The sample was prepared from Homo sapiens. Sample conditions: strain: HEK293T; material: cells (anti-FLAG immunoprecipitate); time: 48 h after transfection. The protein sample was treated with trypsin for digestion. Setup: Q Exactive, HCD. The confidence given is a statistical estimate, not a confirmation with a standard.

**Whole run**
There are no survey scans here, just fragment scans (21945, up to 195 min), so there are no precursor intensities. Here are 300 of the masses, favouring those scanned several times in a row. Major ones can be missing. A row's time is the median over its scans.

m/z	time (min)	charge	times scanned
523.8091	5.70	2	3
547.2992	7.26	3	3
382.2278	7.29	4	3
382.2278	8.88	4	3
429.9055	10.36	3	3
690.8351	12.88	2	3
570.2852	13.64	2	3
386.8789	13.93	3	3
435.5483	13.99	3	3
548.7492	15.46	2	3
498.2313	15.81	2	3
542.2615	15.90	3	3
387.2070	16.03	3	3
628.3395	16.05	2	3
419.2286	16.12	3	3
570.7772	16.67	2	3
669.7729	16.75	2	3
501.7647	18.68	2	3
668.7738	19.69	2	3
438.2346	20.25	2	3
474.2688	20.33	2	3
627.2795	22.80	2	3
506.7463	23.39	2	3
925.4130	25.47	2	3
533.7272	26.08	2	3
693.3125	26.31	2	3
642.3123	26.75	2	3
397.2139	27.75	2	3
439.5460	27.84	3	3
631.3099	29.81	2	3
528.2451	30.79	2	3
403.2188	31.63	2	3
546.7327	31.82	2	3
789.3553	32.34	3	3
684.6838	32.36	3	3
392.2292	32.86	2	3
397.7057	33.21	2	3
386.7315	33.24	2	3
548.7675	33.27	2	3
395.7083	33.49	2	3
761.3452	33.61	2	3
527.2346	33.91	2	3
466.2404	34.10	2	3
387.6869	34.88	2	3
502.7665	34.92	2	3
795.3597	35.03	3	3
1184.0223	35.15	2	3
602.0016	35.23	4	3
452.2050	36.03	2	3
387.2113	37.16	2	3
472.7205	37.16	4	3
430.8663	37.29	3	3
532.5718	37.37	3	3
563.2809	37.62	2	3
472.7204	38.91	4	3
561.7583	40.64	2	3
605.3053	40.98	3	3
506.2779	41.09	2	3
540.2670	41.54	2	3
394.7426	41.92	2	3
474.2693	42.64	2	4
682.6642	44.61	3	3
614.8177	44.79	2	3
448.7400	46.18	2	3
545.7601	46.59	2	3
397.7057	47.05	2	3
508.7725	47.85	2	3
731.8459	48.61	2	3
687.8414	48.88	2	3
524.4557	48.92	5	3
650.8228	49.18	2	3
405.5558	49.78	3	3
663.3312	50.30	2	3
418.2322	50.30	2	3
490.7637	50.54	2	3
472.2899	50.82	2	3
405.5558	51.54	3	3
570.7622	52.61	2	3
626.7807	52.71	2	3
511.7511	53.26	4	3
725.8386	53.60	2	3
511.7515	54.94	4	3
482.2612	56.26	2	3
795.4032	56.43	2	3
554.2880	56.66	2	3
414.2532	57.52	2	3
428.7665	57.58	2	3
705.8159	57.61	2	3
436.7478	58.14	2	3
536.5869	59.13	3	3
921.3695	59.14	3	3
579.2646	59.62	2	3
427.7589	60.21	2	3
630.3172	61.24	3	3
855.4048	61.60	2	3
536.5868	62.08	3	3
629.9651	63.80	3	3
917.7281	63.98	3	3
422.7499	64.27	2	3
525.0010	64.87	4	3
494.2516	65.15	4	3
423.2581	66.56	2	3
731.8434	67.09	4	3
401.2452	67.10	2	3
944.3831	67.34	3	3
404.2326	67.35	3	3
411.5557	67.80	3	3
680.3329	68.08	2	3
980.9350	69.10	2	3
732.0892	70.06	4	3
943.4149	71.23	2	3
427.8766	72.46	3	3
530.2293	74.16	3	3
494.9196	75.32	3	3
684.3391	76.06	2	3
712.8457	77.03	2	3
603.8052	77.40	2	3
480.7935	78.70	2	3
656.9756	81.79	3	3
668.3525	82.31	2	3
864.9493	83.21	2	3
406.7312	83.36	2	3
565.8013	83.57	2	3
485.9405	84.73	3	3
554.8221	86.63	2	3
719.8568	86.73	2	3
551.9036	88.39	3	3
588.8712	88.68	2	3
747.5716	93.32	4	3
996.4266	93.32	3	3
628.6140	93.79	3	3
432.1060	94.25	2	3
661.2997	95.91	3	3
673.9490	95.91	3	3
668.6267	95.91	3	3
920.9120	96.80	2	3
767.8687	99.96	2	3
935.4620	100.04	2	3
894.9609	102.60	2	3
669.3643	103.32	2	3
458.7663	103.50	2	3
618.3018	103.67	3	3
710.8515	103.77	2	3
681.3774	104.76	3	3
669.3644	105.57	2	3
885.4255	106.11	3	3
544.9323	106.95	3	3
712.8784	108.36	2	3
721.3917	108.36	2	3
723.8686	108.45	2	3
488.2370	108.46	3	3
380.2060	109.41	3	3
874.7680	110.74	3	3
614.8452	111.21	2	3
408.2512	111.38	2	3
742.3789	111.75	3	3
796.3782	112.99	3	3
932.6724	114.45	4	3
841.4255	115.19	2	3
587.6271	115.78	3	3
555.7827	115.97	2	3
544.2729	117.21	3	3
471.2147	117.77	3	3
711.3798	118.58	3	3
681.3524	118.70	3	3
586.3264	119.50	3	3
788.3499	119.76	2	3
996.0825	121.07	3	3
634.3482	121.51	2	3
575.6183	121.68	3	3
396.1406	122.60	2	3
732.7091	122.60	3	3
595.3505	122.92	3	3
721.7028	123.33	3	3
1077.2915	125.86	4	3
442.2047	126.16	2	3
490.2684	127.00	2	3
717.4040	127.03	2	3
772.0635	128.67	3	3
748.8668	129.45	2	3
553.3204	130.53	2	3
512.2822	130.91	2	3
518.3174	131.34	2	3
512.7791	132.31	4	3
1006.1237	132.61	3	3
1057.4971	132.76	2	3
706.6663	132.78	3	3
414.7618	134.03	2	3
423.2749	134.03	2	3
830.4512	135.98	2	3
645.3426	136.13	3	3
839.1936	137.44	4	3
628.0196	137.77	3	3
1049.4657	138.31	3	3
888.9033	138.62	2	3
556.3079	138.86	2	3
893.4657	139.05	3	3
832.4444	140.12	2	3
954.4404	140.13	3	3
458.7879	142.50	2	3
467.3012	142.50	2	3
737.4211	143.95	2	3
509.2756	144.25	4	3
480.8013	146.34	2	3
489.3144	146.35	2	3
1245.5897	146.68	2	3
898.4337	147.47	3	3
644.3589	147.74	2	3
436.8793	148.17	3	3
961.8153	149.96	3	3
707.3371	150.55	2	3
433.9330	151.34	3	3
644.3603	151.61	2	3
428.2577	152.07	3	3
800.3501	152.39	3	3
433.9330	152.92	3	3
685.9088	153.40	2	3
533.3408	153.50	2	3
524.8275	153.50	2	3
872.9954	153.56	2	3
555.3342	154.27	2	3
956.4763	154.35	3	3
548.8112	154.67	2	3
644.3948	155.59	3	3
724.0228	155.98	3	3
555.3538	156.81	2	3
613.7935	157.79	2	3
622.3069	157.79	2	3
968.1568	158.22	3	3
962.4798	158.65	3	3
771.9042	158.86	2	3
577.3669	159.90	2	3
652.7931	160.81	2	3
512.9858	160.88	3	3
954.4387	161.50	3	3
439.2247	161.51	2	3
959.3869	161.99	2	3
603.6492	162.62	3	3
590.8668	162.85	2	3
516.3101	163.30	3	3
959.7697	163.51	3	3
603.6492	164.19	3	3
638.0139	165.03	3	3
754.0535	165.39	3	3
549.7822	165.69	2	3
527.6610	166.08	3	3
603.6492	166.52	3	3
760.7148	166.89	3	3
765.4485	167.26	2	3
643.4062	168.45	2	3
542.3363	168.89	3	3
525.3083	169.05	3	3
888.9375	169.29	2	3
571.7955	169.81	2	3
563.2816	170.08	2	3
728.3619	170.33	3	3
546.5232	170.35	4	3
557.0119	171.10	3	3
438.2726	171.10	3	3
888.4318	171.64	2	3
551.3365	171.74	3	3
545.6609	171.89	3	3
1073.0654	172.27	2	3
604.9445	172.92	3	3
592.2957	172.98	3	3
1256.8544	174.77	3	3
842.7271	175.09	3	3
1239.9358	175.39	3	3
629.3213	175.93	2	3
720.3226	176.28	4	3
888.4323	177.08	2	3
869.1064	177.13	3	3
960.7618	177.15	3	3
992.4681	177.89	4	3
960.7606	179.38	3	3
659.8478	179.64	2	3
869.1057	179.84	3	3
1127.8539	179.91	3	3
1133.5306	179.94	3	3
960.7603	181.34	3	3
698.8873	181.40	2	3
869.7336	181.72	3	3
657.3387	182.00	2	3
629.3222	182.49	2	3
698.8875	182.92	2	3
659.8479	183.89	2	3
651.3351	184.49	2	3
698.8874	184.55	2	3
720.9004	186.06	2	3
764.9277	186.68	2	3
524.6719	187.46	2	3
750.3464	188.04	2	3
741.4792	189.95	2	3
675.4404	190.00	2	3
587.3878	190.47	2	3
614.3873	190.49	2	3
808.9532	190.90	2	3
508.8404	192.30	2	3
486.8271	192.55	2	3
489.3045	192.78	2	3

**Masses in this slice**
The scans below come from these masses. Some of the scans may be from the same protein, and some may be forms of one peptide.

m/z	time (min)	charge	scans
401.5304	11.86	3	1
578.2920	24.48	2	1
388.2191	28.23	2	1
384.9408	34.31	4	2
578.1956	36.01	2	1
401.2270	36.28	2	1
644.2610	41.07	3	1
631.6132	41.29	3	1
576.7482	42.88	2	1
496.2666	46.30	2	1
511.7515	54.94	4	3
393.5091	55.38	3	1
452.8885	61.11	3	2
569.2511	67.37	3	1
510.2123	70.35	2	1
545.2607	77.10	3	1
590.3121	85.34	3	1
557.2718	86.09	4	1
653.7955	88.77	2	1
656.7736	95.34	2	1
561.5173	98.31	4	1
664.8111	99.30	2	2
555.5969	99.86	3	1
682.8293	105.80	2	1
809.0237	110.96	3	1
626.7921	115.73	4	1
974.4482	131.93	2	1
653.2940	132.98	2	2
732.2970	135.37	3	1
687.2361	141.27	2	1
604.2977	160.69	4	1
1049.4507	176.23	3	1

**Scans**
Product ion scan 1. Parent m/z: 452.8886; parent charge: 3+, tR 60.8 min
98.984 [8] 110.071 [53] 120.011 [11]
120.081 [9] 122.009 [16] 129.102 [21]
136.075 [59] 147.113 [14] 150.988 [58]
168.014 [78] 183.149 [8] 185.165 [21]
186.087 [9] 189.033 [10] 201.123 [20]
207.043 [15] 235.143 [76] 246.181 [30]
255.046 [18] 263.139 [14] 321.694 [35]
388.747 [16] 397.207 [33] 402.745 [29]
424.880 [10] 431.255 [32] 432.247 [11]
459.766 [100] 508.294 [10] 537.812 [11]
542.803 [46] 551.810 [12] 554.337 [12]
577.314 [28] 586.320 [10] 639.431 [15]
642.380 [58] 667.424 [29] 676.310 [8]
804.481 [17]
Ranking:
  RVLGQLHGGPSSC[+45.9877]: 0.99
From: Protease 1 (P15636, Achromobacter lyticus), a common contaminant
Annotated peaks:
* 459.766 = b9(2+)
* 168.014 = y1
* 110.071 = immonium H
* 542.803 = b11-H2O(2+)
* 431.255 = b8(2+)
* 667.424 = b6
* 402.745 = b7(2+)
* 255.046 = y2
* 804.481 = b7
* 639.431 = a6
* 551.810 = b11(2+)
* 554.337 = b5
* 586.320 = b12-H2O(2+)
* 508.294 = b10(2+)
* 120.081 = b2-NH3(2+)
* 186.087 = internal GQ

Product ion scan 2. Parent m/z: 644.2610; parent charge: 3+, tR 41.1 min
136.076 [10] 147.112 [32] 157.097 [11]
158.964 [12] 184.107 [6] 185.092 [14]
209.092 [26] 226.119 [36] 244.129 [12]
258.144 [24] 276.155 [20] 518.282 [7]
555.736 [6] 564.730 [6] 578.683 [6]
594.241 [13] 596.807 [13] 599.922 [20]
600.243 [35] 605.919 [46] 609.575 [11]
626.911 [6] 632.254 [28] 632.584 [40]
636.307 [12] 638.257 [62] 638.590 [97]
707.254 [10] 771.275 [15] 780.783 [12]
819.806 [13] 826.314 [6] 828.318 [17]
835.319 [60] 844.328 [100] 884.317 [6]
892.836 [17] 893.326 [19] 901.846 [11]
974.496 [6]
Ranking:
  DKGDEEEEGEEKLEEK with a calcium ion in place of two protons (+37.947 Da); the site is not settled: 0.40
  other: 0.60
From: Calnexin (CANX, P27824), if the peptide is right
Annotated peaks:
* 844.328 = y14(2+)
* 638.590 = precursor-NH3(3+)
* 638.257 = precursor-H2O(3+)
* 835.319 = y14-H2O(2+)
* 605.919 = y15(3+)
* 226.119 = b2-H2O
* 147.112 = y1
* 258.144 = y2-H2O
* 276.155 = y2
* 892.836 = b15(2+)
* 828.318 = b14(2+)
* 819.806 = b14-NH3(2+)
* 244.129 = b2
* 707.254 = b12(2+)
* 518.282 = y4
* 578.683 = b10(2+)
* 884.317 = b15-NH3(2+)
* 555.736 = y9-H2O(2+)

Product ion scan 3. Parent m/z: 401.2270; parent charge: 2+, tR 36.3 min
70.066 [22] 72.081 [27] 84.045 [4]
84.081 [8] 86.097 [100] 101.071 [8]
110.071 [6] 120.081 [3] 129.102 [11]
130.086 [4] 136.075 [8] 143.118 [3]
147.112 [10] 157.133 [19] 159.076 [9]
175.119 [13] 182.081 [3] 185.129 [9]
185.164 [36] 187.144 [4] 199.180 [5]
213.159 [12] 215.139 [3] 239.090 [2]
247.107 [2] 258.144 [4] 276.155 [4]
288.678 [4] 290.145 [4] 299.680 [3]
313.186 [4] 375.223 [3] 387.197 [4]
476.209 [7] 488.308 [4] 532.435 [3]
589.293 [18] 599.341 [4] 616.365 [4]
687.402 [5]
Ranking:
  VILGEDR: 0.85
  other: 0.15
From: Transcription elongation factor SPT5 (SUPT5H, O00267)
Annotated peaks:
* 86.097 = immonium L/I
* 185.164 = a2
* 72.081 = immonium V
* 589.293 = y5
* 175.119 = y1
* 213.159 = b2
* 476.209 = y4
* 84.045 = immonium E-H2O
* 290.145 = y2

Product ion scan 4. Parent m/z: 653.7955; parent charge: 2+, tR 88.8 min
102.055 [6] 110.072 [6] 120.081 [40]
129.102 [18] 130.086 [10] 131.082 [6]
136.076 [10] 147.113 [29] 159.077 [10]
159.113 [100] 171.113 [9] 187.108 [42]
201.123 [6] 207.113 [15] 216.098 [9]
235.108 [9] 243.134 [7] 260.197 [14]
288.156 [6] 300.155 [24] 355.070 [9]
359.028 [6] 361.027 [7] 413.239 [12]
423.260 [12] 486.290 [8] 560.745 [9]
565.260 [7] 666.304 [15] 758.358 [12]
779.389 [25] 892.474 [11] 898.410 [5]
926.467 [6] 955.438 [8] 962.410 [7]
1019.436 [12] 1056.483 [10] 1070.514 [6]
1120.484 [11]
Ranking:
  SVTGGM[+15.9949]C[+45.9877]SVYLK: 0.99
From: Transcription elongation factor SPT5 (SUPT5H, O00267)
Annotated peaks:
* 159.113 = a2
* 187.108 = b2
* 147.113 = y1
* 129.102 = y1-H2O
* 260.197 = y2
* 758.358 = y6
* 423.260 = y3
* 1019.436 = y9
* 1120.484 = y10
* 159.077 = internal TG
* 130.086 = y1-NH3
* 1056.483 = y10-CH4SO
* 136.076 = immonium Y
* 560.745 = y10(2+)
* 216.098 = internal TGG
* 955.438 = y9-CH4SO
* 962.410 = y8
* 288.156 = b3
* 131.082 = internal TG-CO
* 201.123 = internal VT
* 898.410 = y8-CH4SO

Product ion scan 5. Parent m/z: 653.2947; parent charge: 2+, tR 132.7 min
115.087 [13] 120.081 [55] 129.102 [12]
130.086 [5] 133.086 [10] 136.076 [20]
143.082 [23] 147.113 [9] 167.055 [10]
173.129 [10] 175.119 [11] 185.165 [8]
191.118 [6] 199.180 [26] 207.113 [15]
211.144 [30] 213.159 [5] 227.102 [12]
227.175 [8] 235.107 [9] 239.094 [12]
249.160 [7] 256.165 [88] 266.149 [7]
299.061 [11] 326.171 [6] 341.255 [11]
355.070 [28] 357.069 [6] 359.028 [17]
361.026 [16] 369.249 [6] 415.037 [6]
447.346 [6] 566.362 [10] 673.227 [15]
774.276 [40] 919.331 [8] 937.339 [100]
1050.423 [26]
Ranking:
  AALIYTC[+45.9877]TVC[+45.9877]R: 0.99
From: Zinc finger protein 706 (ZNF706, Q9Y5V0)
Annotated peaks:
* 937.339 = y7
* 256.165 = b3
* 774.276 = y6
* 199.180 = internal LI-CO
* 1050.423 = y8
* 143.082 = b2
* 136.076 = immonium Y
* 673.227 = y5
* 115.087 = a2
* 341.255 = a4
* 175.119 = y1
* 227.175 = internal LI
* 919.331 = y7-H2O
* 369.249 = b4

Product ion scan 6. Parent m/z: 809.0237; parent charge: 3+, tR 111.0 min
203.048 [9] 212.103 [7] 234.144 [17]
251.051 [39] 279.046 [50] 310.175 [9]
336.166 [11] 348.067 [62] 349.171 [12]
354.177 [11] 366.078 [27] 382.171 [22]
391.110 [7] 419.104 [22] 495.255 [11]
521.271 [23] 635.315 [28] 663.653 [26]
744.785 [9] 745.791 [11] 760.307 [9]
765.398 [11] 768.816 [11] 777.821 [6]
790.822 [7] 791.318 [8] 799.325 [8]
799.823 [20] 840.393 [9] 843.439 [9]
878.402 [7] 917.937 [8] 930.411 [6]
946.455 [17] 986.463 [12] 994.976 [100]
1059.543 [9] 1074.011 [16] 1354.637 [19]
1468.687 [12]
Ranking:
  C[+45.9877]ESAPGC[+45.9877]GVWQRPVIDNPNYK: 0.99
From: Calnexin (CANX, P27824)
Annotated peaks:
* 994.976 = y17(2+)
* 348.067 = b3-H2O
* 279.046 = b2
* 251.051 = a2
* 635.315 = y5
* 366.078 = b3
* 521.271 = y4
* 419.104 = b4-H2O
* 946.455 = y16(2+)
* 1074.011 = y19(2+)
* 986.463 = y17-NH3(2+)
* 765.398 = y12(2+)
* 310.175 = y2
* 843.439 = y14(2+)
* 1059.543 = y9
* 917.937 = y15(2+)
* 212.103 = internal NP

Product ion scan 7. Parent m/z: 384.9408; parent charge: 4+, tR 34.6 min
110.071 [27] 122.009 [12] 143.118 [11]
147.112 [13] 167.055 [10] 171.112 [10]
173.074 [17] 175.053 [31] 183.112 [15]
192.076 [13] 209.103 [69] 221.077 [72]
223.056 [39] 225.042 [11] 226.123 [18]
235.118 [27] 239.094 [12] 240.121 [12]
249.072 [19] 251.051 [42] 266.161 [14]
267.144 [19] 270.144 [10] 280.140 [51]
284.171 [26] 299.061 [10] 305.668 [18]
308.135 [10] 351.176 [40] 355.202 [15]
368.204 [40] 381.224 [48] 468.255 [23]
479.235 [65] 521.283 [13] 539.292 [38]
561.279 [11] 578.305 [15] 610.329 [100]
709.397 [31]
Ranking:
  AHAAQVTC[+45.9877]VAASPHK: 0.99
From: Methylosome protein WDR77 (WDR77, Q9BQA1)
Annotated peaks:
* 610.329 = y6
* 221.077 = internal C[+45.9877]V-CO
* 209.103 = b2
* 479.235 = b5
* 280.140 = b3
* 381.224 = y3
* 251.051 = internal TC[+45.9877]
* 351.176 = b4
* 223.056 = internal TC[+45.9877]-CO
* 539.292 = y5
* 709.397 = y7
* 110.071 = immonium H
* 235.118 = internal PH
* 284.171 = y2
* 468.255 = y4
* 249.072 = internal C[+45.9877]V
* 267.144 = y2-NH3
* 305.668 = y6(2+)
* 578.305 = b6
* 355.202 = y7(2+)
* 266.161 = y2-H2O
* 147.112 = y1
* 521.283 = y5-H2O
* 240.121 = b5(2+)
* 143.118 = internal VA-CO
* 561.279 = b6-NH3
* 171.112 = internal VA

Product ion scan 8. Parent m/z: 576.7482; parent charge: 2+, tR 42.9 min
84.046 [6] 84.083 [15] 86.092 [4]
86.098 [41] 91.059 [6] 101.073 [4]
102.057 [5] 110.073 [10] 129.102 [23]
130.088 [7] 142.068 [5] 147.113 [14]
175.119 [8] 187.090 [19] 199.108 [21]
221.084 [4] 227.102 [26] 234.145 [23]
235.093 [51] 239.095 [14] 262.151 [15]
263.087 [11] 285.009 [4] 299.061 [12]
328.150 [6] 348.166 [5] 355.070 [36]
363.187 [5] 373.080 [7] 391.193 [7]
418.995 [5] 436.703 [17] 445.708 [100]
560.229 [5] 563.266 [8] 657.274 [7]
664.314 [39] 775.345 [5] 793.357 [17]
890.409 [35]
Ranking:
  LC[+45.9877]PETAEESK: 0.99
From: DNA-directed RNA polymerase II subunit RPB4 (POLR2D, O15514)
Annotated peaks:
* 445.708 = y8(2+)
* 235.093 = a2
* 86.098 = immonium L/I
* 664.314 = y6
* 890.409 = y8
* 227.102 = internal PE
* 129.102 = y1-H2O
* 234.145 = y2
* 199.108 = internal PE-CO
* 793.357 = y7
* 436.703 = y8-H2O(2+)
* 147.113 = y1
* 263.087 = b2
* 563.266 = y5
* 130.088 = y1-NH3
* 657.274 = internal PETAEE
* 328.150 = internal PET
* 775.345 = y7-H2O
* 363.187 = y3

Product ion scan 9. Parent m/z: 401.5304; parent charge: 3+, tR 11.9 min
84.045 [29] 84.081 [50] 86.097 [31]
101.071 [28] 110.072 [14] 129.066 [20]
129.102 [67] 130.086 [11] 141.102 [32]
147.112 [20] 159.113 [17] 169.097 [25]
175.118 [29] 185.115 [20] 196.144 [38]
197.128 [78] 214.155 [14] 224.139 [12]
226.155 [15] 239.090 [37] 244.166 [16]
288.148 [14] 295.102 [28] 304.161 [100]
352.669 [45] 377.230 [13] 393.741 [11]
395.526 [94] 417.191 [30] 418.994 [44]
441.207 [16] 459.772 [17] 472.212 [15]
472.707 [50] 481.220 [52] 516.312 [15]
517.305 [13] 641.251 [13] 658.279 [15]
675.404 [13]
Ranking:
  QIQEERDER: 0.99
From: U2 snRNP-associated SURP motif-containing protein (U2SURP, O15042)
Annotated peaks:
* 304.161 = y2
* 395.526 = precursor-H2O(3+)
* 481.220 = y7(2+)
* 472.707 = y7-NH3(2+)
* 352.669 = y5(2+)
* 86.097 = immonium L/I
* 417.191 = y6(2+)
* 175.118 = y1
* 84.045 = immonium E-H2O
* 101.071 = a1
* 441.207 = b7-H2O(2+)
* 472.212 = y7-H2O(2+)
* 214.155 = a2
* 288.148 = y4(2+)
* 224.139 = b2-H2O

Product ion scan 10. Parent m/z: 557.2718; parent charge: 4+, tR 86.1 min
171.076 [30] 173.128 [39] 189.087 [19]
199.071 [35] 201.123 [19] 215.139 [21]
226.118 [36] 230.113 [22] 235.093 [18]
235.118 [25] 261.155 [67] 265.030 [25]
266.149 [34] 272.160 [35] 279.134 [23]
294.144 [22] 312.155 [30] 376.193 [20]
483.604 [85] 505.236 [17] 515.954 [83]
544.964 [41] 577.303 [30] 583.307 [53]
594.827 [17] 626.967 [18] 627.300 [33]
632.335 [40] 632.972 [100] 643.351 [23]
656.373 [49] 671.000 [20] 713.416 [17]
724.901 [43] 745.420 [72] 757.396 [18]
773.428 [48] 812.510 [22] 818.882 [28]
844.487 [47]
Ranking:
  ESLC[+45.9877]DSPHQNLSRPLLENK: 0.90
From: U2 snRNP-associated SURP motif-containing protein (U2SURP, O15042)
Annotated peaks:
* 632.972 = y16(3+)
* 483.604 = y12(3+)
* 515.954 = y13(3+)
* 261.155 = y2
* 583.307 = y15(3+)
* 656.373 = y11(2+)
* 773.428 = y13(2+)
* 724.901 = y12(2+)
* 544.964 = y14(3+)
* 173.128 = internal SL-CO
* 199.071 = b2-H2O
* 312.155 = b3-H2O
* 265.030 = internal C[+45.9877]D
* 235.118 = internal PH
* 189.087 = a2
* 201.123 = internal SL
* 713.416 = y6

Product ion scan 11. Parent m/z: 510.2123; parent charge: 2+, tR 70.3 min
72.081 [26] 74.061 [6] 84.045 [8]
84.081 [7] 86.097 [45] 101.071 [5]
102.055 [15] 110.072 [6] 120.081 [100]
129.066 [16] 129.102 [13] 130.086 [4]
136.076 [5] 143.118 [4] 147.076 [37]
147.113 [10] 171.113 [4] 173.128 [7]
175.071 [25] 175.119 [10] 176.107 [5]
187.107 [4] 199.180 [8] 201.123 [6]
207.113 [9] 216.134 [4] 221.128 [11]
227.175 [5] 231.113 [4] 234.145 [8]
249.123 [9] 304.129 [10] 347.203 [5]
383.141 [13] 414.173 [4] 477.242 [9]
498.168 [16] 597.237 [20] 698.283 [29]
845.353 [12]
Ranking:
  SSFTVDC[+45.9877]SK: 0.99
From: Filamin-A (FLNA, P21333)
Annotated peaks:
* 120.081 = immonium F
* 147.076 = a2
* 698.283 = y6
* 72.081 = immonium V
* 175.071 = b2
* 597.237 = y5
* 498.168 = y4
* 383.141 = y3
* 129.102 = y1-H2O
* 845.353 = y7
* 221.128 = internal FT-CO
* 147.113 = y1
* 304.129 = b3-H2O
* 249.123 = internal FT
* 234.145 = y2
* 84.081 = immonium K-NH3
* 173.128 = internal TV-CO
* 74.061 = immonium T
* 201.123 = internal TV
* 130.086 = y1-NH3
* 216.134 = y2-H2O
* 414.173 = y7-H2O(2+)
* 231.113 = internal FT-H2O

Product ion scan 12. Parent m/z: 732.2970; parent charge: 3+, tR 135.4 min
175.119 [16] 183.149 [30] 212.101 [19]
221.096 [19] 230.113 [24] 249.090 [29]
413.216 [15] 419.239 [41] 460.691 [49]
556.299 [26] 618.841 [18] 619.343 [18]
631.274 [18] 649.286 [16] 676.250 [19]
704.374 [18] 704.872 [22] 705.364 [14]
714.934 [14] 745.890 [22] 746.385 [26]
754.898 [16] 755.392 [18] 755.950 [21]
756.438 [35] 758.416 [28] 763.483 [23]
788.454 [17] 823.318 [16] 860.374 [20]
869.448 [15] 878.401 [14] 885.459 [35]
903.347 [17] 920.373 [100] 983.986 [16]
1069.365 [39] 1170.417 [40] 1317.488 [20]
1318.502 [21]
Ranking:
  M[+15.9949]TGTLETQFTC[+45.9877]PFC[+45.9877]NHEK: 0.99
From: Transcription elongation factor 1 homolog (ELOF1, P60002)
Annotated peaks:
* 920.373 = y7
* 460.691 = y7(2+)
* 1170.417 = y9
* 1069.365 = y8
* 249.090 = b2
* 230.113 = internal TQ
* 1318.502 = y10 iso1
* 1317.488 = y10
* 860.374 = b8-H2O
* 676.250 = y5
* 212.101 = internal TQ-H2O
* 221.096 = a2
* 631.274 = b6-H2O
* 903.347 = y7-NH3
* 823.318 = y6
* 649.286 = b6
* 413.216 = y3
* 878.401 = b8

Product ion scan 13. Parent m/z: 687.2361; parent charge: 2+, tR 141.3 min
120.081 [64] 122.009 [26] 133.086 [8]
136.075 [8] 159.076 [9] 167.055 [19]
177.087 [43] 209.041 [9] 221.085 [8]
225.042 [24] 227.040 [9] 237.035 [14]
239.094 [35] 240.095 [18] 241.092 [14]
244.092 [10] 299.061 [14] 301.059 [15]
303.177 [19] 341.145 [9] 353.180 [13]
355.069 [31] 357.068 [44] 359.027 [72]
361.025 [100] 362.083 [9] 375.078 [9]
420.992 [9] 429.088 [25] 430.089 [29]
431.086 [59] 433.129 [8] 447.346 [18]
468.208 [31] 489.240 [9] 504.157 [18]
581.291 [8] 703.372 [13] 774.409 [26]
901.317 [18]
Ranking:
  DPC[+45.9877]AAPNEGFC[+45.9877]SA: 0.90
From: Methylosome protein WDR77 (WDR77, Q9BQA1)
Annotated peaks:
* 120.081 = immonium F
* 177.087 = y2
* 504.157 = b5
* 901.317 = b9
* 159.076 = y2-H2O
* 362.083 = b3

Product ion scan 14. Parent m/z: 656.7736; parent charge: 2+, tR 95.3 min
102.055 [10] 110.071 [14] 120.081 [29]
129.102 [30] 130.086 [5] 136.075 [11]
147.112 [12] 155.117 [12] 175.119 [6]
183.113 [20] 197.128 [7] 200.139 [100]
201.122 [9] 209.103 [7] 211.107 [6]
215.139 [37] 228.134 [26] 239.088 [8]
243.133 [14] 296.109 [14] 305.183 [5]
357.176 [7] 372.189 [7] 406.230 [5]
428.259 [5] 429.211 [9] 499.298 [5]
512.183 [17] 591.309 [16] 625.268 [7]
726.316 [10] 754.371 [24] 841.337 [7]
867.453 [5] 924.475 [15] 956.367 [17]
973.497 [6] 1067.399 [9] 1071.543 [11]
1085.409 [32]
Ranking:
  NLEDDTLSEC[+45.9877]K: 0.99
From: Zinc finger protein 638 (ZNF638, Q14966)
Annotated peaks:
* 200.139 = a2
* 215.139 = internal TL
* 1085.409 = y9
* 129.102 = y1-H2O
* 228.134 = b2
* 183.113 = internal LS-H2O
* 956.367 = y8
* 512.183 = y4
* 243.133 = internal LE
* 296.109 = y2
* 147.112 = y1
* 102.055 = immonium E
* 726.316 = y6
* 201.122 = internal LS
* 1067.399 = y9-H2O
* 625.268 = y5
* 197.128 = internal TL-H2O
* 841.337 = y7
* 357.176 = b3
* 211.107 = b2-NH3
* 130.086 = y1-NH3

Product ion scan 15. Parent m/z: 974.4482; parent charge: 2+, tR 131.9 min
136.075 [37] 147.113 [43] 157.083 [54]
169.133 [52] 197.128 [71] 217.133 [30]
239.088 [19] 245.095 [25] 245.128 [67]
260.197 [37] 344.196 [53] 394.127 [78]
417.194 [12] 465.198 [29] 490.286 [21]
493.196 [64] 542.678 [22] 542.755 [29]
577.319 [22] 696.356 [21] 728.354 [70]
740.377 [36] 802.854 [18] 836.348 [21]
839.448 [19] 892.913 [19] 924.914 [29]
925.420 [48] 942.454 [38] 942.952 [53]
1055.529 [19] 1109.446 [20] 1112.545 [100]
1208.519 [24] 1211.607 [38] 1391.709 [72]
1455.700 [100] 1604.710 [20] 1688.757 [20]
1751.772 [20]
Ranking:
  VPFC[+45.9877]PM[+15.9949]VGSEVYSTEIK: 0.99
From: RuvB-like 1 (RUVBL1, Q9Y265)
Annotated peaks:
* 1455.700 = y13
* 1112.545 = y10
* 394.127 = internal PFC[+45.9877]
* 1391.709 = y13-CH4SO
* 197.128 = b2
* 728.354 = y13(2+)
* 245.128 = internal PF
* 493.196 = b4
* 344.196 = b3
* 942.952 = precursor-CH4SO(2+) iso1
* 169.133 = a2
* 925.420 = y16(2+) iso1
* 147.113 = y1
* 1211.607 = y11
* 942.454 = precursor-CH4SO(2+)
* 260.197 = y2
* 136.075 = immonium Y
* 740.377 = y6
* 217.133 = internal PF-CO
* 465.198 = a4
* 924.914 = y16(2+)
* 245.095 = internal PM[+15.9949]
* 1208.519 = b11
* 577.319 = y5
* 490.286 = y4
* 696.356 = y13-CH4SO(2+)
* 836.348 = b7
* 1109.446 = b10
* 1604.710 = y14
* 1751.772 = y15
* 892.913 = y16-CH4SO(2+)
* 1055.529 = y9
* 839.448 = y7
* 802.854 = y14(2+)

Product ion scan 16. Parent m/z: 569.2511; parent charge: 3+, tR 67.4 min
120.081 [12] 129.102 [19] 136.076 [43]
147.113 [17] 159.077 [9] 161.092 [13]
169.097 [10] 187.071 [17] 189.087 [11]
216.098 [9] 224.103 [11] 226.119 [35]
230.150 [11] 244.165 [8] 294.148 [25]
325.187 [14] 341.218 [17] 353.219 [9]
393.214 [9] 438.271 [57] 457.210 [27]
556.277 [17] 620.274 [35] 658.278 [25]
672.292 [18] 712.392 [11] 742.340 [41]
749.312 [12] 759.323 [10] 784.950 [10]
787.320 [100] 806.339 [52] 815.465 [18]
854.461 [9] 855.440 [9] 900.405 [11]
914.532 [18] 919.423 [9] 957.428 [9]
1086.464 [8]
Ranking:
  DQREEELGEYYM[+15.9949]K: 0.99
From: Transcription elongation factor SPT5 (SUPT5H, O00267)
Annotated peaks:
* 787.320 = b6
* 806.339 = y6
* 136.076 = immonium Y
* 742.340 = y6-CH4SO
* 620.274 = y4
* 457.210 = y3
* 658.278 = b5
* 294.148 = y2
* 129.102 = y1-H2O
* 147.113 = y1
* 556.277 = y4-CH4SO
* 187.071 = internal GE
* 749.312 = y5
* 900.405 = b7
* 230.150 = y2-CH4SO
* 759.323 = a6
* 159.077 = internal GE-CO
* 216.098 = a2
* 957.428 = b8
* 393.214 = y3-CH4SO
* 919.423 = y7
* 1086.464 = b9

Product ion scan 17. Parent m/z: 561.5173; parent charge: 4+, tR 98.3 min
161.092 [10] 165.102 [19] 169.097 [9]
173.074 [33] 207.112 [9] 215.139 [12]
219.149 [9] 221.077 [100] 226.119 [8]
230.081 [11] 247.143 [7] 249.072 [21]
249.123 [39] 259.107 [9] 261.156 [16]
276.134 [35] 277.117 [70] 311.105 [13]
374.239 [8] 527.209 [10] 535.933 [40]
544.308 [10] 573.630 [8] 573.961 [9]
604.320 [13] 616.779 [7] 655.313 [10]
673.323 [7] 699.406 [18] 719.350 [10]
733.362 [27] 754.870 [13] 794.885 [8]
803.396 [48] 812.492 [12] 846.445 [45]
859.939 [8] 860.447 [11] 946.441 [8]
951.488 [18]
Ranking:
  C[+45.9877]VFELPAENDKPHDVEINK: 0.90
From: Vesicle-associated membrane protein-associated protein B/C (VAPB, O95292)
Annotated peaks:
* 221.077 = a2
* 803.396 = y14(2+)
* 535.933 = y14(3+)
* 249.072 = b2
* 951.488 = y8
* 261.156 = y2
* 754.870 = y13(2+)
* 860.447 = y15(2+) iso1
* 719.350 = y12(2+)
* 527.209 = internal PAEND
* 573.961 = y15(3+) iso1
* 374.239 = y3
* 794.885 = y14-NH3(2+)
* 573.630 = y15(3+)
* 859.939 = y15(2+)

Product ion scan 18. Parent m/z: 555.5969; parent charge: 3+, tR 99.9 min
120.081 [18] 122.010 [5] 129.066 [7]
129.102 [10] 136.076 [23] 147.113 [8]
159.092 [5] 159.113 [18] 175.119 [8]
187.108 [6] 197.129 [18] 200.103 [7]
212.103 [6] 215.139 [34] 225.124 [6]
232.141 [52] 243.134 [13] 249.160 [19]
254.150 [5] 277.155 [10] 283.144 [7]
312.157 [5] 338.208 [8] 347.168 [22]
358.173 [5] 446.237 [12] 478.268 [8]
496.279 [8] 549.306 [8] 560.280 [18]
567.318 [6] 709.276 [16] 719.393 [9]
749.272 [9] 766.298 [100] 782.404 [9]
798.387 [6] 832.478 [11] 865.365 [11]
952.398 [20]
Ranking:
  EILGTAQSVGC[+45.9877]NVDGR: 0.99
From: Large ribosomal subunit protein uL11 (RPL12, P30050)
Annotated peaks:
* 766.298 = y7
* 232.141 = y2
* 215.139 = a2
* 347.168 = y3
* 952.398 = y9
* 159.113 = internal SV-CO
* 560.280 = y5
* 709.276 = y6
* 243.134 = b2
* 446.237 = y4
* 865.365 = y8
* 749.272 = y7-NH3
* 782.404 = b8-H2O
* 175.119 = y1
* 338.208 = b3-H2O
* 496.279 = b5-H2O
* 200.103 = internal AQ
* 225.124 = b2-H2O
* 567.318 = b6-H2O
* 187.108 = internal SV
* 358.173 = internal GTAQ

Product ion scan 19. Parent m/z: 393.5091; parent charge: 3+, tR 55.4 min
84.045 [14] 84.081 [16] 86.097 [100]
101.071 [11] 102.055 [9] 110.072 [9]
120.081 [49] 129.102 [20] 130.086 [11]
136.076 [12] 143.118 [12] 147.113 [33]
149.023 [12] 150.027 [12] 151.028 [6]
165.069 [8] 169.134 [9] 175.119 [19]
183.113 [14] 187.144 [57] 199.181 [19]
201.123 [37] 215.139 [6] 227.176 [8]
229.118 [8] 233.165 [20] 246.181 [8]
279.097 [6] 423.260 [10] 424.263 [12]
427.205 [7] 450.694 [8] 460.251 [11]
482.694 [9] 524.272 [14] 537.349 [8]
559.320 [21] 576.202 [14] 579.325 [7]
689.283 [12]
Ranking:
  TIM[+15.9949]QLC[+45.9877]HDR: 0.99
From: DNA-directed RNA polymerases I, II, and III subunit RPABC1 (POLR2E, P19388)
Annotated peaks:
* 86.097 = immonium L/I
* 187.144 = a2
* 175.119 = y1
* 576.202 = y4
* 84.045 = immonium Q-NH3
* 689.283 = y5
* 101.071 = immonium Q
* 110.072 = immonium H
* 482.694 = y7(2+)
* 450.694 = y7-CH4SO(2+)
* 427.205 = y3
* 215.139 = b2

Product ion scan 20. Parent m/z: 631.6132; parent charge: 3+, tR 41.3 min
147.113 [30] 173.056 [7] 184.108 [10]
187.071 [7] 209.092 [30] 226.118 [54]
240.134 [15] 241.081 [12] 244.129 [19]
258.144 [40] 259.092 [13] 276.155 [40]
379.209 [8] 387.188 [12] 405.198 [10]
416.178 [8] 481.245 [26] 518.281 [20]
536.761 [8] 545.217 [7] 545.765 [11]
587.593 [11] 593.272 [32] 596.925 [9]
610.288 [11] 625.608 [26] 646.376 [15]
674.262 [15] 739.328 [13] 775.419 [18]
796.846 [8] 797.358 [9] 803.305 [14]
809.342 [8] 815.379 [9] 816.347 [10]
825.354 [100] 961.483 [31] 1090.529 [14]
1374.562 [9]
Ranking:
  DKGDEEEEGEEKLEEK: 0.99
From: Calnexin (CANX, P27824)
Annotated peaks:
* 825.354 = y14(2+)
* 226.118 = b2-H2O
* 276.155 = y2
* 258.144 = y2-H2O
* 593.272 = y15(3+)
* 961.483 = y8
* 147.113 = y1
* 481.245 = y8(2+)
* 625.608 = precursor-H2O(3+)
* 518.281 = y4
* 244.129 = b2
* 775.419 = y6
* 646.376 = y5
* 674.262 = b6
* 803.305 = b7
* 1090.529 = y9
* 259.092 = internal EE
* 739.328 = y12(2+)
* 387.188 = y3-H2O
* 241.081 = internal EE-H2O
* 545.765 = y9(2+)
* 610.288 = y10(2+)
* 816.347 = y14-H2O(2+)
* 405.198 = y3
* 379.209 = y6-H2O(2+)
* 809.342 = b14(2+)
* 536.761 = y9-H2O(2+)
* 796.846 = y13(2+)
* 416.178 = b4
* 545.217 = b5
* 173.056 = internal GD
* 187.071 = internal EG

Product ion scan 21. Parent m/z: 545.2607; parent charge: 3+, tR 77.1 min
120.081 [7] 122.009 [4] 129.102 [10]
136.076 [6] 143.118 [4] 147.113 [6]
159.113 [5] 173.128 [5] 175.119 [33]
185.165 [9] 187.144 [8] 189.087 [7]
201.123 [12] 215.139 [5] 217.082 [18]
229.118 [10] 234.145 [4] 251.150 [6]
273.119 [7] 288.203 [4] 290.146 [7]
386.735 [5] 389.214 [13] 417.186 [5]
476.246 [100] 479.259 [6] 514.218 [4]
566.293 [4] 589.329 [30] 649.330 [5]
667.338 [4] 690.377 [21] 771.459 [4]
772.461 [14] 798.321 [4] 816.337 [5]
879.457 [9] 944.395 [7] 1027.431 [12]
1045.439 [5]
Ranking:
  VELHSTC[+45.9877]QTISVDR: 0.99
From: Transcription elongation factor SPT5 (SUPT5H, O00267)
Annotated peaks:
* 476.246 = y4
* 175.119 = y1
* 589.329 = y5
* 690.377 = y6
* 389.214 = y3
* 1027.431 = b9-H2O
* 201.123 = a2
* 229.118 = b2
* 187.144 = internal TI-CO
* 944.395 = b8
* 273.119 = y2-NH3
* 290.146 = y2
* 189.087 = internal ST
* 479.259 = b4
* 251.150 = internal LH
* 649.330 = b6-H2O
* 816.337 = b7
* 1045.439 = b9
* 215.139 = internal TI
* 514.218 = b9-H2O(2+)
* 667.338 = b6
* 566.293 = b5
* 798.321 = b7-H2O

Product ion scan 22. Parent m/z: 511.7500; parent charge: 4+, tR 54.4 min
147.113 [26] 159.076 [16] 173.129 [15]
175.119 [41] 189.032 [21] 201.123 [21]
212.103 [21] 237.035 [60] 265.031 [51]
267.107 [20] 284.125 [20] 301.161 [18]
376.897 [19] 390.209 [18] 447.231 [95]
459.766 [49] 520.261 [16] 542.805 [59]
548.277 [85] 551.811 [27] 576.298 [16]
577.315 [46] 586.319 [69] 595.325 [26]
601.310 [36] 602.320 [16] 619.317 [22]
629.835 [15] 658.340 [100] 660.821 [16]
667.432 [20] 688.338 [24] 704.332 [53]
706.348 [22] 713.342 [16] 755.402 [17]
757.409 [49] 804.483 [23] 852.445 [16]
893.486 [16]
Against scan 1, the neutral mass is about 687.33 Da heavier. Recurring here: that scan's b6, b7, b9(2+) and b11(2+).
Ranking:
  RVLGQLHGGPSSC[+45.9877]SATGTNR: 0.99
From: Protease 1 (P15636, Achromobacter lyticus), a common contaminant
Annotated peaks:
* 447.231 = y4
* 548.277 = y5
* 586.319 = b12-H2O(2+)
* 237.035 = internal SC[+45.9877]
* 542.805 = b11-H2O(2+)
* 704.332 = b14-H2O(2+)
* 459.766 = b9(2+)
* 175.119 = y1
* 601.310 = y6-H2O
* 551.811 = b11(2+)
* 595.325 = b12(2+)
* 688.338 = y7-H2O
* 804.483 = b7
* 619.317 = y6
* 706.348 = y7
* 212.103 = internal GGP
* 667.432 = b6
* 390.209 = y3
* 301.161 = y6-H2O(2+)
* 159.076 = internal SA
* 713.342 = b14(2+)
* 660.821 = b13-H2O(2+)

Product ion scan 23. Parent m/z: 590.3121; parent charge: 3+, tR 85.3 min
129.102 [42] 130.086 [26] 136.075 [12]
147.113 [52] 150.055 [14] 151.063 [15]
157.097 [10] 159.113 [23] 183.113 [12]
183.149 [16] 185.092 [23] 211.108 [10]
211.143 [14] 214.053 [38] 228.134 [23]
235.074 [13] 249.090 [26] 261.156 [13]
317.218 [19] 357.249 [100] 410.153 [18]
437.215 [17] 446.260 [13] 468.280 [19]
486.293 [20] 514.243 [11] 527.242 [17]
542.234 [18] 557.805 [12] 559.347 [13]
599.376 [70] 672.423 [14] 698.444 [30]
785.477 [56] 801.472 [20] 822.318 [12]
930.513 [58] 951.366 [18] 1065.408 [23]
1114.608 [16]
Ranking:
  M[+15.9949]SGLHISGGQSVLEPIK: 0.99
From: Zinc finger protein 638 (ZNF638, Q14966)
Annotated peaks:
* 357.249 = y3
* 599.376 = y5
* 785.477 = y7
* 147.113 = y1
* 129.102 = y1-H2O
* 698.444 = y6
* 130.086 = y1-NH3
* 486.293 = y4
* 468.280 = y4-H2O
* 542.234 = b5
* 527.242 = b11-H2O(2+)
* 183.149 = internal PI-CO
* 1114.608 = y11
* 211.143 = internal PI
* 235.074 = b2
* 557.805 = y11(2+)
* 514.243 = a5

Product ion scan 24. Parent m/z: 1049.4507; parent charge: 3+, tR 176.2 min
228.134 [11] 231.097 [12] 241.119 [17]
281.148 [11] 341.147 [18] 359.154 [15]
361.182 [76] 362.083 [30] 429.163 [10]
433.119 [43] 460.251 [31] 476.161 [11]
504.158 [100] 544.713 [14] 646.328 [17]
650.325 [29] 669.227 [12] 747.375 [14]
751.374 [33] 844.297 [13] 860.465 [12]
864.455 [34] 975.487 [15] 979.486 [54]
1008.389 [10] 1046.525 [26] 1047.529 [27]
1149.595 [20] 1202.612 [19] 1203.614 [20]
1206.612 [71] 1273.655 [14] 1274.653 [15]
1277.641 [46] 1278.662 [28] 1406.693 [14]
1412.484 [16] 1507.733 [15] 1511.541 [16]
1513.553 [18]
Ranking:
  DPC[+45.9877]AAPNEGFC[+45.9877]SAGVQTEAGVADLTW[+3.9949]VGER: 0.75
  other: 0.25
From: Methylosome protein WDR77 (WDR77, Q9BQA1), if the peptide is right
Annotated peaks:
* 504.158 = b5
* 361.182 = y3
* 1206.612 = y11
* 979.486 = y8
* 1277.641 = y12
* 433.119 = b4
* 864.455 = y7
* 751.374 = y6
* 460.251 = y4
* 362.083 = b3
* 650.325 = y5
* 1149.595 = y10
* 341.147 = internal PNE
* 1511.541 = b15
* 1412.484 = b14
* 975.487 = y19(2+)
* 359.154 = internal QTE
* 1507.733 = y14
* 1406.693 = y13
* 844.297 = b8
* 231.097 = internal TE
* 476.161 = a5
* 228.134 = internal VQ

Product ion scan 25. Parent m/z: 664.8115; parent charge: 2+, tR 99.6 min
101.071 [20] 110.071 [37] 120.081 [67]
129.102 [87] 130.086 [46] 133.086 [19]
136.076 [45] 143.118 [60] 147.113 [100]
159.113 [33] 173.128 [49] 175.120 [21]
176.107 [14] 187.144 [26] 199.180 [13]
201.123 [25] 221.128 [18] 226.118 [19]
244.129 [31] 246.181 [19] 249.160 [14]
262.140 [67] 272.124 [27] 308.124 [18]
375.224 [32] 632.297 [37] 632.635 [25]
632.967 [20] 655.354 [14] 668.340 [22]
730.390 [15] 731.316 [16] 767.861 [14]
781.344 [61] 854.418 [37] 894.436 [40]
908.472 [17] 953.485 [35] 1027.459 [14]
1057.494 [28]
Ranking:
  SLTSC[+45.9877]SSDITLR: 0.90
From: LIM domain only protein 7 (LMO7, Q8WWI1)
Annotated peaks:
* 173.128 = a2
* 201.123 = b2
* 175.120 = y1
* 1027.459 = y9

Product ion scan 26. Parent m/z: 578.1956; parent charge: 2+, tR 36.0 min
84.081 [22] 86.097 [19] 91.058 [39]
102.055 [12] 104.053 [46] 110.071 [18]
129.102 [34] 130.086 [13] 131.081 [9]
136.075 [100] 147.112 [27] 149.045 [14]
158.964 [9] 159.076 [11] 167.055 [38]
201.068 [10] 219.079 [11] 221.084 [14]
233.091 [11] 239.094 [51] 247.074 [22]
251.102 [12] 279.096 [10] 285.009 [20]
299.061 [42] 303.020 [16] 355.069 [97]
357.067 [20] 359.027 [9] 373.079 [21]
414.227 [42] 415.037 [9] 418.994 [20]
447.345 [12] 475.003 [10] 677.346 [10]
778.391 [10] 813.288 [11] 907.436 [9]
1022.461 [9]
Ranking:
  YDDM[+15.9949]ATC[+45.9877]M[+15.9949]K: 0.90
From: 14-3-3 protein theta (YWHAQ, P27348)
Annotated peaks:
* 136.075 = immonium Y
* 104.053 = immonium M
* 129.102 = y1-H2O
* 147.112 = y1
* 84.081 = immonium K-NH3
* 130.086 = y1-NH3
* 251.102 = a2
* 813.288 = y7-CH4SO
* 279.096 = b2
Further peaks fit a co-eluting peptide: MDETDASSAVK, 2+, precursor 577.26. Ions: b2 247.074, y7 677.346, y8 778.391, y9 907.436, y10 1022.461

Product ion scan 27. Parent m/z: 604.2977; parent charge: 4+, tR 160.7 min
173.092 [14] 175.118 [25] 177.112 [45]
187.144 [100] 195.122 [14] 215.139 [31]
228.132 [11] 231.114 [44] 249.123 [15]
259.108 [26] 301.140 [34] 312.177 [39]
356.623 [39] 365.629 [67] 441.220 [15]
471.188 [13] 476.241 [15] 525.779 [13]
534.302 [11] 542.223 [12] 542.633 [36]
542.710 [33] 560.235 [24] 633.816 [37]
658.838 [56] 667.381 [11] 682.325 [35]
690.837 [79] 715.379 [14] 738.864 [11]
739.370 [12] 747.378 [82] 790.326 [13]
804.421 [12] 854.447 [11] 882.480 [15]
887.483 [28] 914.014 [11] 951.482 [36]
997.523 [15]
Ranking:
  EFETAETLLNSEVHM[+15.9949]LLEHR: 0.99
From: DNA-directed RNA polymerase II subunit RPB4 (POLR2D, O15514)
Annotated peaks:
* 187.144 = internal TL-CO
* 747.378 = y12(2+)
* 690.837 = y11(2+)
* 658.838 = y11-CH4SO(2+)
* 312.177 = y2
* 633.816 = y10(2+)
* 951.482 = y7
* 682.325 = y11-NH3(2+)
* 215.139 = internal TL
* 887.483 = y7-CH4SO
* 259.108 = b2-H2O
* 175.118 = y1
* 560.235 = b5-H2O
* 476.241 = y7(2+)
* 441.220 = y3
* 249.123 = a2
* 715.379 = y12-CH4SO(2+)
* 173.092 = internal TA
* 790.326 = b7-H2O
* 525.779 = y8(2+)
* 739.370 = y12-NH3(2+) iso1
* 667.381 = y5
* 738.864 = y12-NH3(2+)
* 854.447 = y14(2+)
* 228.132 = internal LN

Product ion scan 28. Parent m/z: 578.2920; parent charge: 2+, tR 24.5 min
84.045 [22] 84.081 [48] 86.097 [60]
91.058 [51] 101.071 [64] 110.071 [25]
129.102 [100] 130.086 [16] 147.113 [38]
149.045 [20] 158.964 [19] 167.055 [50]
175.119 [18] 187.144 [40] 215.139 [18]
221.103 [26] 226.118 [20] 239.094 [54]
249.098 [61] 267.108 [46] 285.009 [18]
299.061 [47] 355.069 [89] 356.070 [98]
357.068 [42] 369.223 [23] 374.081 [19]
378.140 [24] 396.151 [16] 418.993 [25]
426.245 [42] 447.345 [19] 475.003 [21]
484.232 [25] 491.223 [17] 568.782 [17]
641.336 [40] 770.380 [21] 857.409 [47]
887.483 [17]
Ranking:
  LGQSESQGPPR: 0.99
From: 26S proteasome non-ATPase regulatory subunit 9 (PSMD9, O00233)
Annotated peaks:
* 101.071 = immonium Q
* 86.097 = immonium L/I
* 857.409 = y8
* 426.245 = y4
* 641.336 = y6
* 484.232 = y9-H2O(2+)
* 369.223 = y3
* 84.045 = immonium E-H2O
* 770.380 = y7
* 175.119 = y1

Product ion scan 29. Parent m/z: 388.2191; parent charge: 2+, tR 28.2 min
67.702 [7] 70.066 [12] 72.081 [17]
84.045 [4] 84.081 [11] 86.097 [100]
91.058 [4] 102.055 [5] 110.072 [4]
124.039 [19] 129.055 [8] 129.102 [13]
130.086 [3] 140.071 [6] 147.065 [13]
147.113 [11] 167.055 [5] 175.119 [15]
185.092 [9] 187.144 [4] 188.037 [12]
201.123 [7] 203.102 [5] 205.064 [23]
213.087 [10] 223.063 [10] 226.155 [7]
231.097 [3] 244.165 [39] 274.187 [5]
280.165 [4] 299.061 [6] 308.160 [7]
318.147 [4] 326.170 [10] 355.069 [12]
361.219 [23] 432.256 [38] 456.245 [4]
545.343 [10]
Ranking:
  ETIASVR: 0.99
From: DNA-directed RNA polymerase II subunit RPB4 (POLR2D, O15514)
Annotated peaks:
* 86.097 = immonium L/I
* 432.256 = y4
* 361.219 = y3
* 72.081 = immonium V
* 175.119 = y1
* 213.087 = b2-H2O
* 326.170 = b3-H2O
* 545.343 = y5
* 203.102 = a2
* 102.055 = a1
* 274.187 = y2
* 84.045 = immonium E-H2O
* 231.097 = b2

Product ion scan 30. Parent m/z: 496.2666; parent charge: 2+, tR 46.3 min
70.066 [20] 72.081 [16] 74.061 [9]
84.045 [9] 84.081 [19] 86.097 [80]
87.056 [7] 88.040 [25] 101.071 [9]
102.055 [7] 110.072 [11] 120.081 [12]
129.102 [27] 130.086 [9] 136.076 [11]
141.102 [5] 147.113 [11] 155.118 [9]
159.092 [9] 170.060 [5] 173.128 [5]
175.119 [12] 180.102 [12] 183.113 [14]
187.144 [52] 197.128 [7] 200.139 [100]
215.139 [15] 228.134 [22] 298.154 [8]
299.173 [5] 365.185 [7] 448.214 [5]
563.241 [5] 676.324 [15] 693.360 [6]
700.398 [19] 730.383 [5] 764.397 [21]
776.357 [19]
Ranking:
  NIANTLM[+15.9949]AK: 0.99
From: Pre-mRNA-processing factor 6 (PRPF6, O94906)
Annotated peaks:
* 200.139 = a2
* 86.097 = immonium L/I
* 187.144 = internal TL-CO
* 129.102 = y1-H2O
* 228.134 = b2
* 764.397 = y7
* 700.398 = y7-CH4SO
* 84.081 = immonium K-NH3
* 215.139 = internal TL
* 147.113 = y1
* 74.061 = immonium T
* 130.086 = y1-NH3
* 365.185 = y3
* 87.056 = a1
* 197.128 = internal TL-H2O
* 693.360 = y6
* 299.173 = b3

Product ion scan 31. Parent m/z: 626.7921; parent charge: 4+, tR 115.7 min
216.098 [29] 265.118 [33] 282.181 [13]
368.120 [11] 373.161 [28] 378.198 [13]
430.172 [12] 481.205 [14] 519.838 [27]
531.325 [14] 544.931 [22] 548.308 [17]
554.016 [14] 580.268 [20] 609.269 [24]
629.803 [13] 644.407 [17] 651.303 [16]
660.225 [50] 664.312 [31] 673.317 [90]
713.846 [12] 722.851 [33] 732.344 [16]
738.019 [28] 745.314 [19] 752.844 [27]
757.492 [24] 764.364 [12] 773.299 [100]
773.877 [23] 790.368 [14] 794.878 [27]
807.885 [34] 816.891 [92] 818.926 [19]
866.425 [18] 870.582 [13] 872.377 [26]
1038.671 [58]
Ranking: no confident match

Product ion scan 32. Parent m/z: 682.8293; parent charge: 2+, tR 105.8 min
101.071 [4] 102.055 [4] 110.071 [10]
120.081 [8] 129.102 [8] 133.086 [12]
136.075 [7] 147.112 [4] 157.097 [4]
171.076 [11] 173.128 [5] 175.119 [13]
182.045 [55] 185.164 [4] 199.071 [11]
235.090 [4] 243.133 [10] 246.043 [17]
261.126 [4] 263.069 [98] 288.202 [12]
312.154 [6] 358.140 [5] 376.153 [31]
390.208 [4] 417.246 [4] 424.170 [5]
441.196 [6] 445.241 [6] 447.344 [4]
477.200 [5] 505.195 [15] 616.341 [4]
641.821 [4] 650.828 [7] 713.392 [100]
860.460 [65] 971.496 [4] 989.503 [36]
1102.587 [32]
Ranking:
  DM[+15.9949]LEFPAQELR: 0.99
From: Transcription elongation factor SPT5 (SUPT5H, O00267)
Annotated peaks:
* 713.392 = y6
* 263.069 = b2
* 860.460 = y7
* 989.503 = y8
* 1102.587 = y9
* 376.153 = b3
* 505.195 = b4
* 175.119 = y1
* 288.202 = y2
* 199.071 = b2-CH4SO
* 243.133 = internal LE
* 120.081 = immonium F
* 650.828 = precursor-CH4SO(2+)
* 312.154 = b3-CH4SO
* 441.196 = b4-CH4SO
* 358.140 = b3-H2O
* 477.200 = a4
* 417.246 = y3
* 261.126 = internal M[+15.9949]L
* 101.071 = immonium Q
* 102.055 = immonium E
* 616.341 = y5
* 971.496 = y8-H2O

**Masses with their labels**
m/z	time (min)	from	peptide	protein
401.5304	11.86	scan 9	QIQEERDER	U2SURP
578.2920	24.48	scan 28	LGQSESQGPPR	PSMD9
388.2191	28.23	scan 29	ETIASVR	POLR2D
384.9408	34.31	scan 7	AHAAQVTC[+45.9877]VAASPHK	WDR77
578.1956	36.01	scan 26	YDDM[+15.9949]ATC[+45.9877]M[+15.9949]K	YWHAQ
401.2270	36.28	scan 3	VILGEDR	SUPT5H
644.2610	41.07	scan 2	DKGDEEEEGEEKLEEK with a calcium ion in place of two protons (+37.947 Da); the site is not settled (only a guess)	CANX, if the peptide is right
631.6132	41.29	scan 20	DKGDEEEEGEEKLEEK	CANX
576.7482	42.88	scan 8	LC[+45.9877]PETAEESK	POLR2D
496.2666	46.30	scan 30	NIANTLM[+15.9949]AK	PRPF6
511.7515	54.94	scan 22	RVLGQLHGGPSSC[+45.9877]SATGTNR	Protease 1 (P15636) of Achromobacter lyticus, a contaminant
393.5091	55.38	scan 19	TIM[+15.9949]QLC[+45.9877]HDR	POLR2E
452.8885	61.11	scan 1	RVLGQLHGGPSSC[+45.9877]	Protease 1 (P15636) of Achromobacter lyticus, a contaminant
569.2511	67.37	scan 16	DQREEELGEYYM[+15.9949]K	SUPT5H
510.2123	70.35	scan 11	SSFTVDC[+45.9877]SK	FLNA
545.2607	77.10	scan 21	VELHSTC[+45.9877]QTISVDR	SUPT5H
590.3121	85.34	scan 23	M[+15.9949]SGLHISGGQSVLEPIK	ZNF638
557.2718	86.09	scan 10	ESLC[+45.9877]DSPHQNLSRPLLENK	U2SURP
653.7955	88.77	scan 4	SVTGGM[+15.9949]C[+45.9877]SVYLK	SUPT5H
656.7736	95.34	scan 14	NLEDDTLSEC[+45.9877]K	ZNF638
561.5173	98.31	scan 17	C[+45.9877]VFELPAENDKPHDVEINK	VAPB
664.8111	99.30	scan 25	SLTSC[+45.9877]SSDITLR	LMO7
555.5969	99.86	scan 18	EILGTAQSVGC[+45.9877]NVDGR	RPL12
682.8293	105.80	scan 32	DM[+15.9949]LEFPAQELR	SUPT5H
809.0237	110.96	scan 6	C[+45.9877]ESAPGC[+45.9877]GVWQRPVIDNPNYK	CANX
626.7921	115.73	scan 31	not assigned	-
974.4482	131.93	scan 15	VPFC[+45.9877]PM[+15.9949]VGSEVYSTEIK	RUVBL1
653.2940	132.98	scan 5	AALIYTC[+45.9877]TVC[+45.9877]R	ZNF706
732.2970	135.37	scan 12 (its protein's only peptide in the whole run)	M[+15.9949]TGTLETQFTC[+45.9877]PFC[+45.9877]NHEK	ELOF1 (rests on one peptide)
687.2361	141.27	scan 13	DPC[+45.9877]AAPNEGFC[+45.9877]SA	WDR77
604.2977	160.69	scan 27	EFETAETLLNSEVHM[+15.9949]LLEHR	POLR2D
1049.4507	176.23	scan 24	DPC[+45.9877]AAPNEGFC[+45.9877]SAGVQTEAGVADLTW[+3.9949]VGER (uncertain)	WDR77, if the peptide is right

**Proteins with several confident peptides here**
- Scans 1 and 22: 2 peptides of Protease 1 (P15636, Achromobacter lyticus), a common contaminant. These scans cover residues 409-428 of its 653 residues.
- Scans 3, 4, 16, 21 and 32: 5 peptides of Transcription elongation factor SPT5 (SUPT5H, O00267). These scans cover residues 131-143, 459-469, 734-747, 1006-1017 and 1043-1049 of its 1087 residues.
- Scans 6 and 20: 2 peptides of Calnexin (CANX, P27824). These scans cover residues 360-380 and 536-551 of its 592 residues. Scan 2 may belong here too.
- Scans 7 and 13: 2 peptides of Methylosome protein WDR77 (WDR77, Q9BQA1). These scans cover residues 63-75 and 165-179 of its 342 residues. Scan 24 may belong here too.
- Scans 8, 27 and 29: 3 peptides of DNA-directed RNA polymerase II subunit RPB4 (POLR2D, O15514). These scans cover residues 25-44, 78-84 and 103-112 of its 142 residues.
- Scans 9 and 10: 2 peptides of U2 snRNP-associated SURP motif-containing protein (U2SURP, O15042). These scans cover residues 62-80 and 213-221 of its 1029 residues.
- Scans 14 and 23: 2 peptides of Zinc finger protein 638 (ZNF638, Q14966). These scans cover residues 293-309 and 643-653 of its 1978 residues.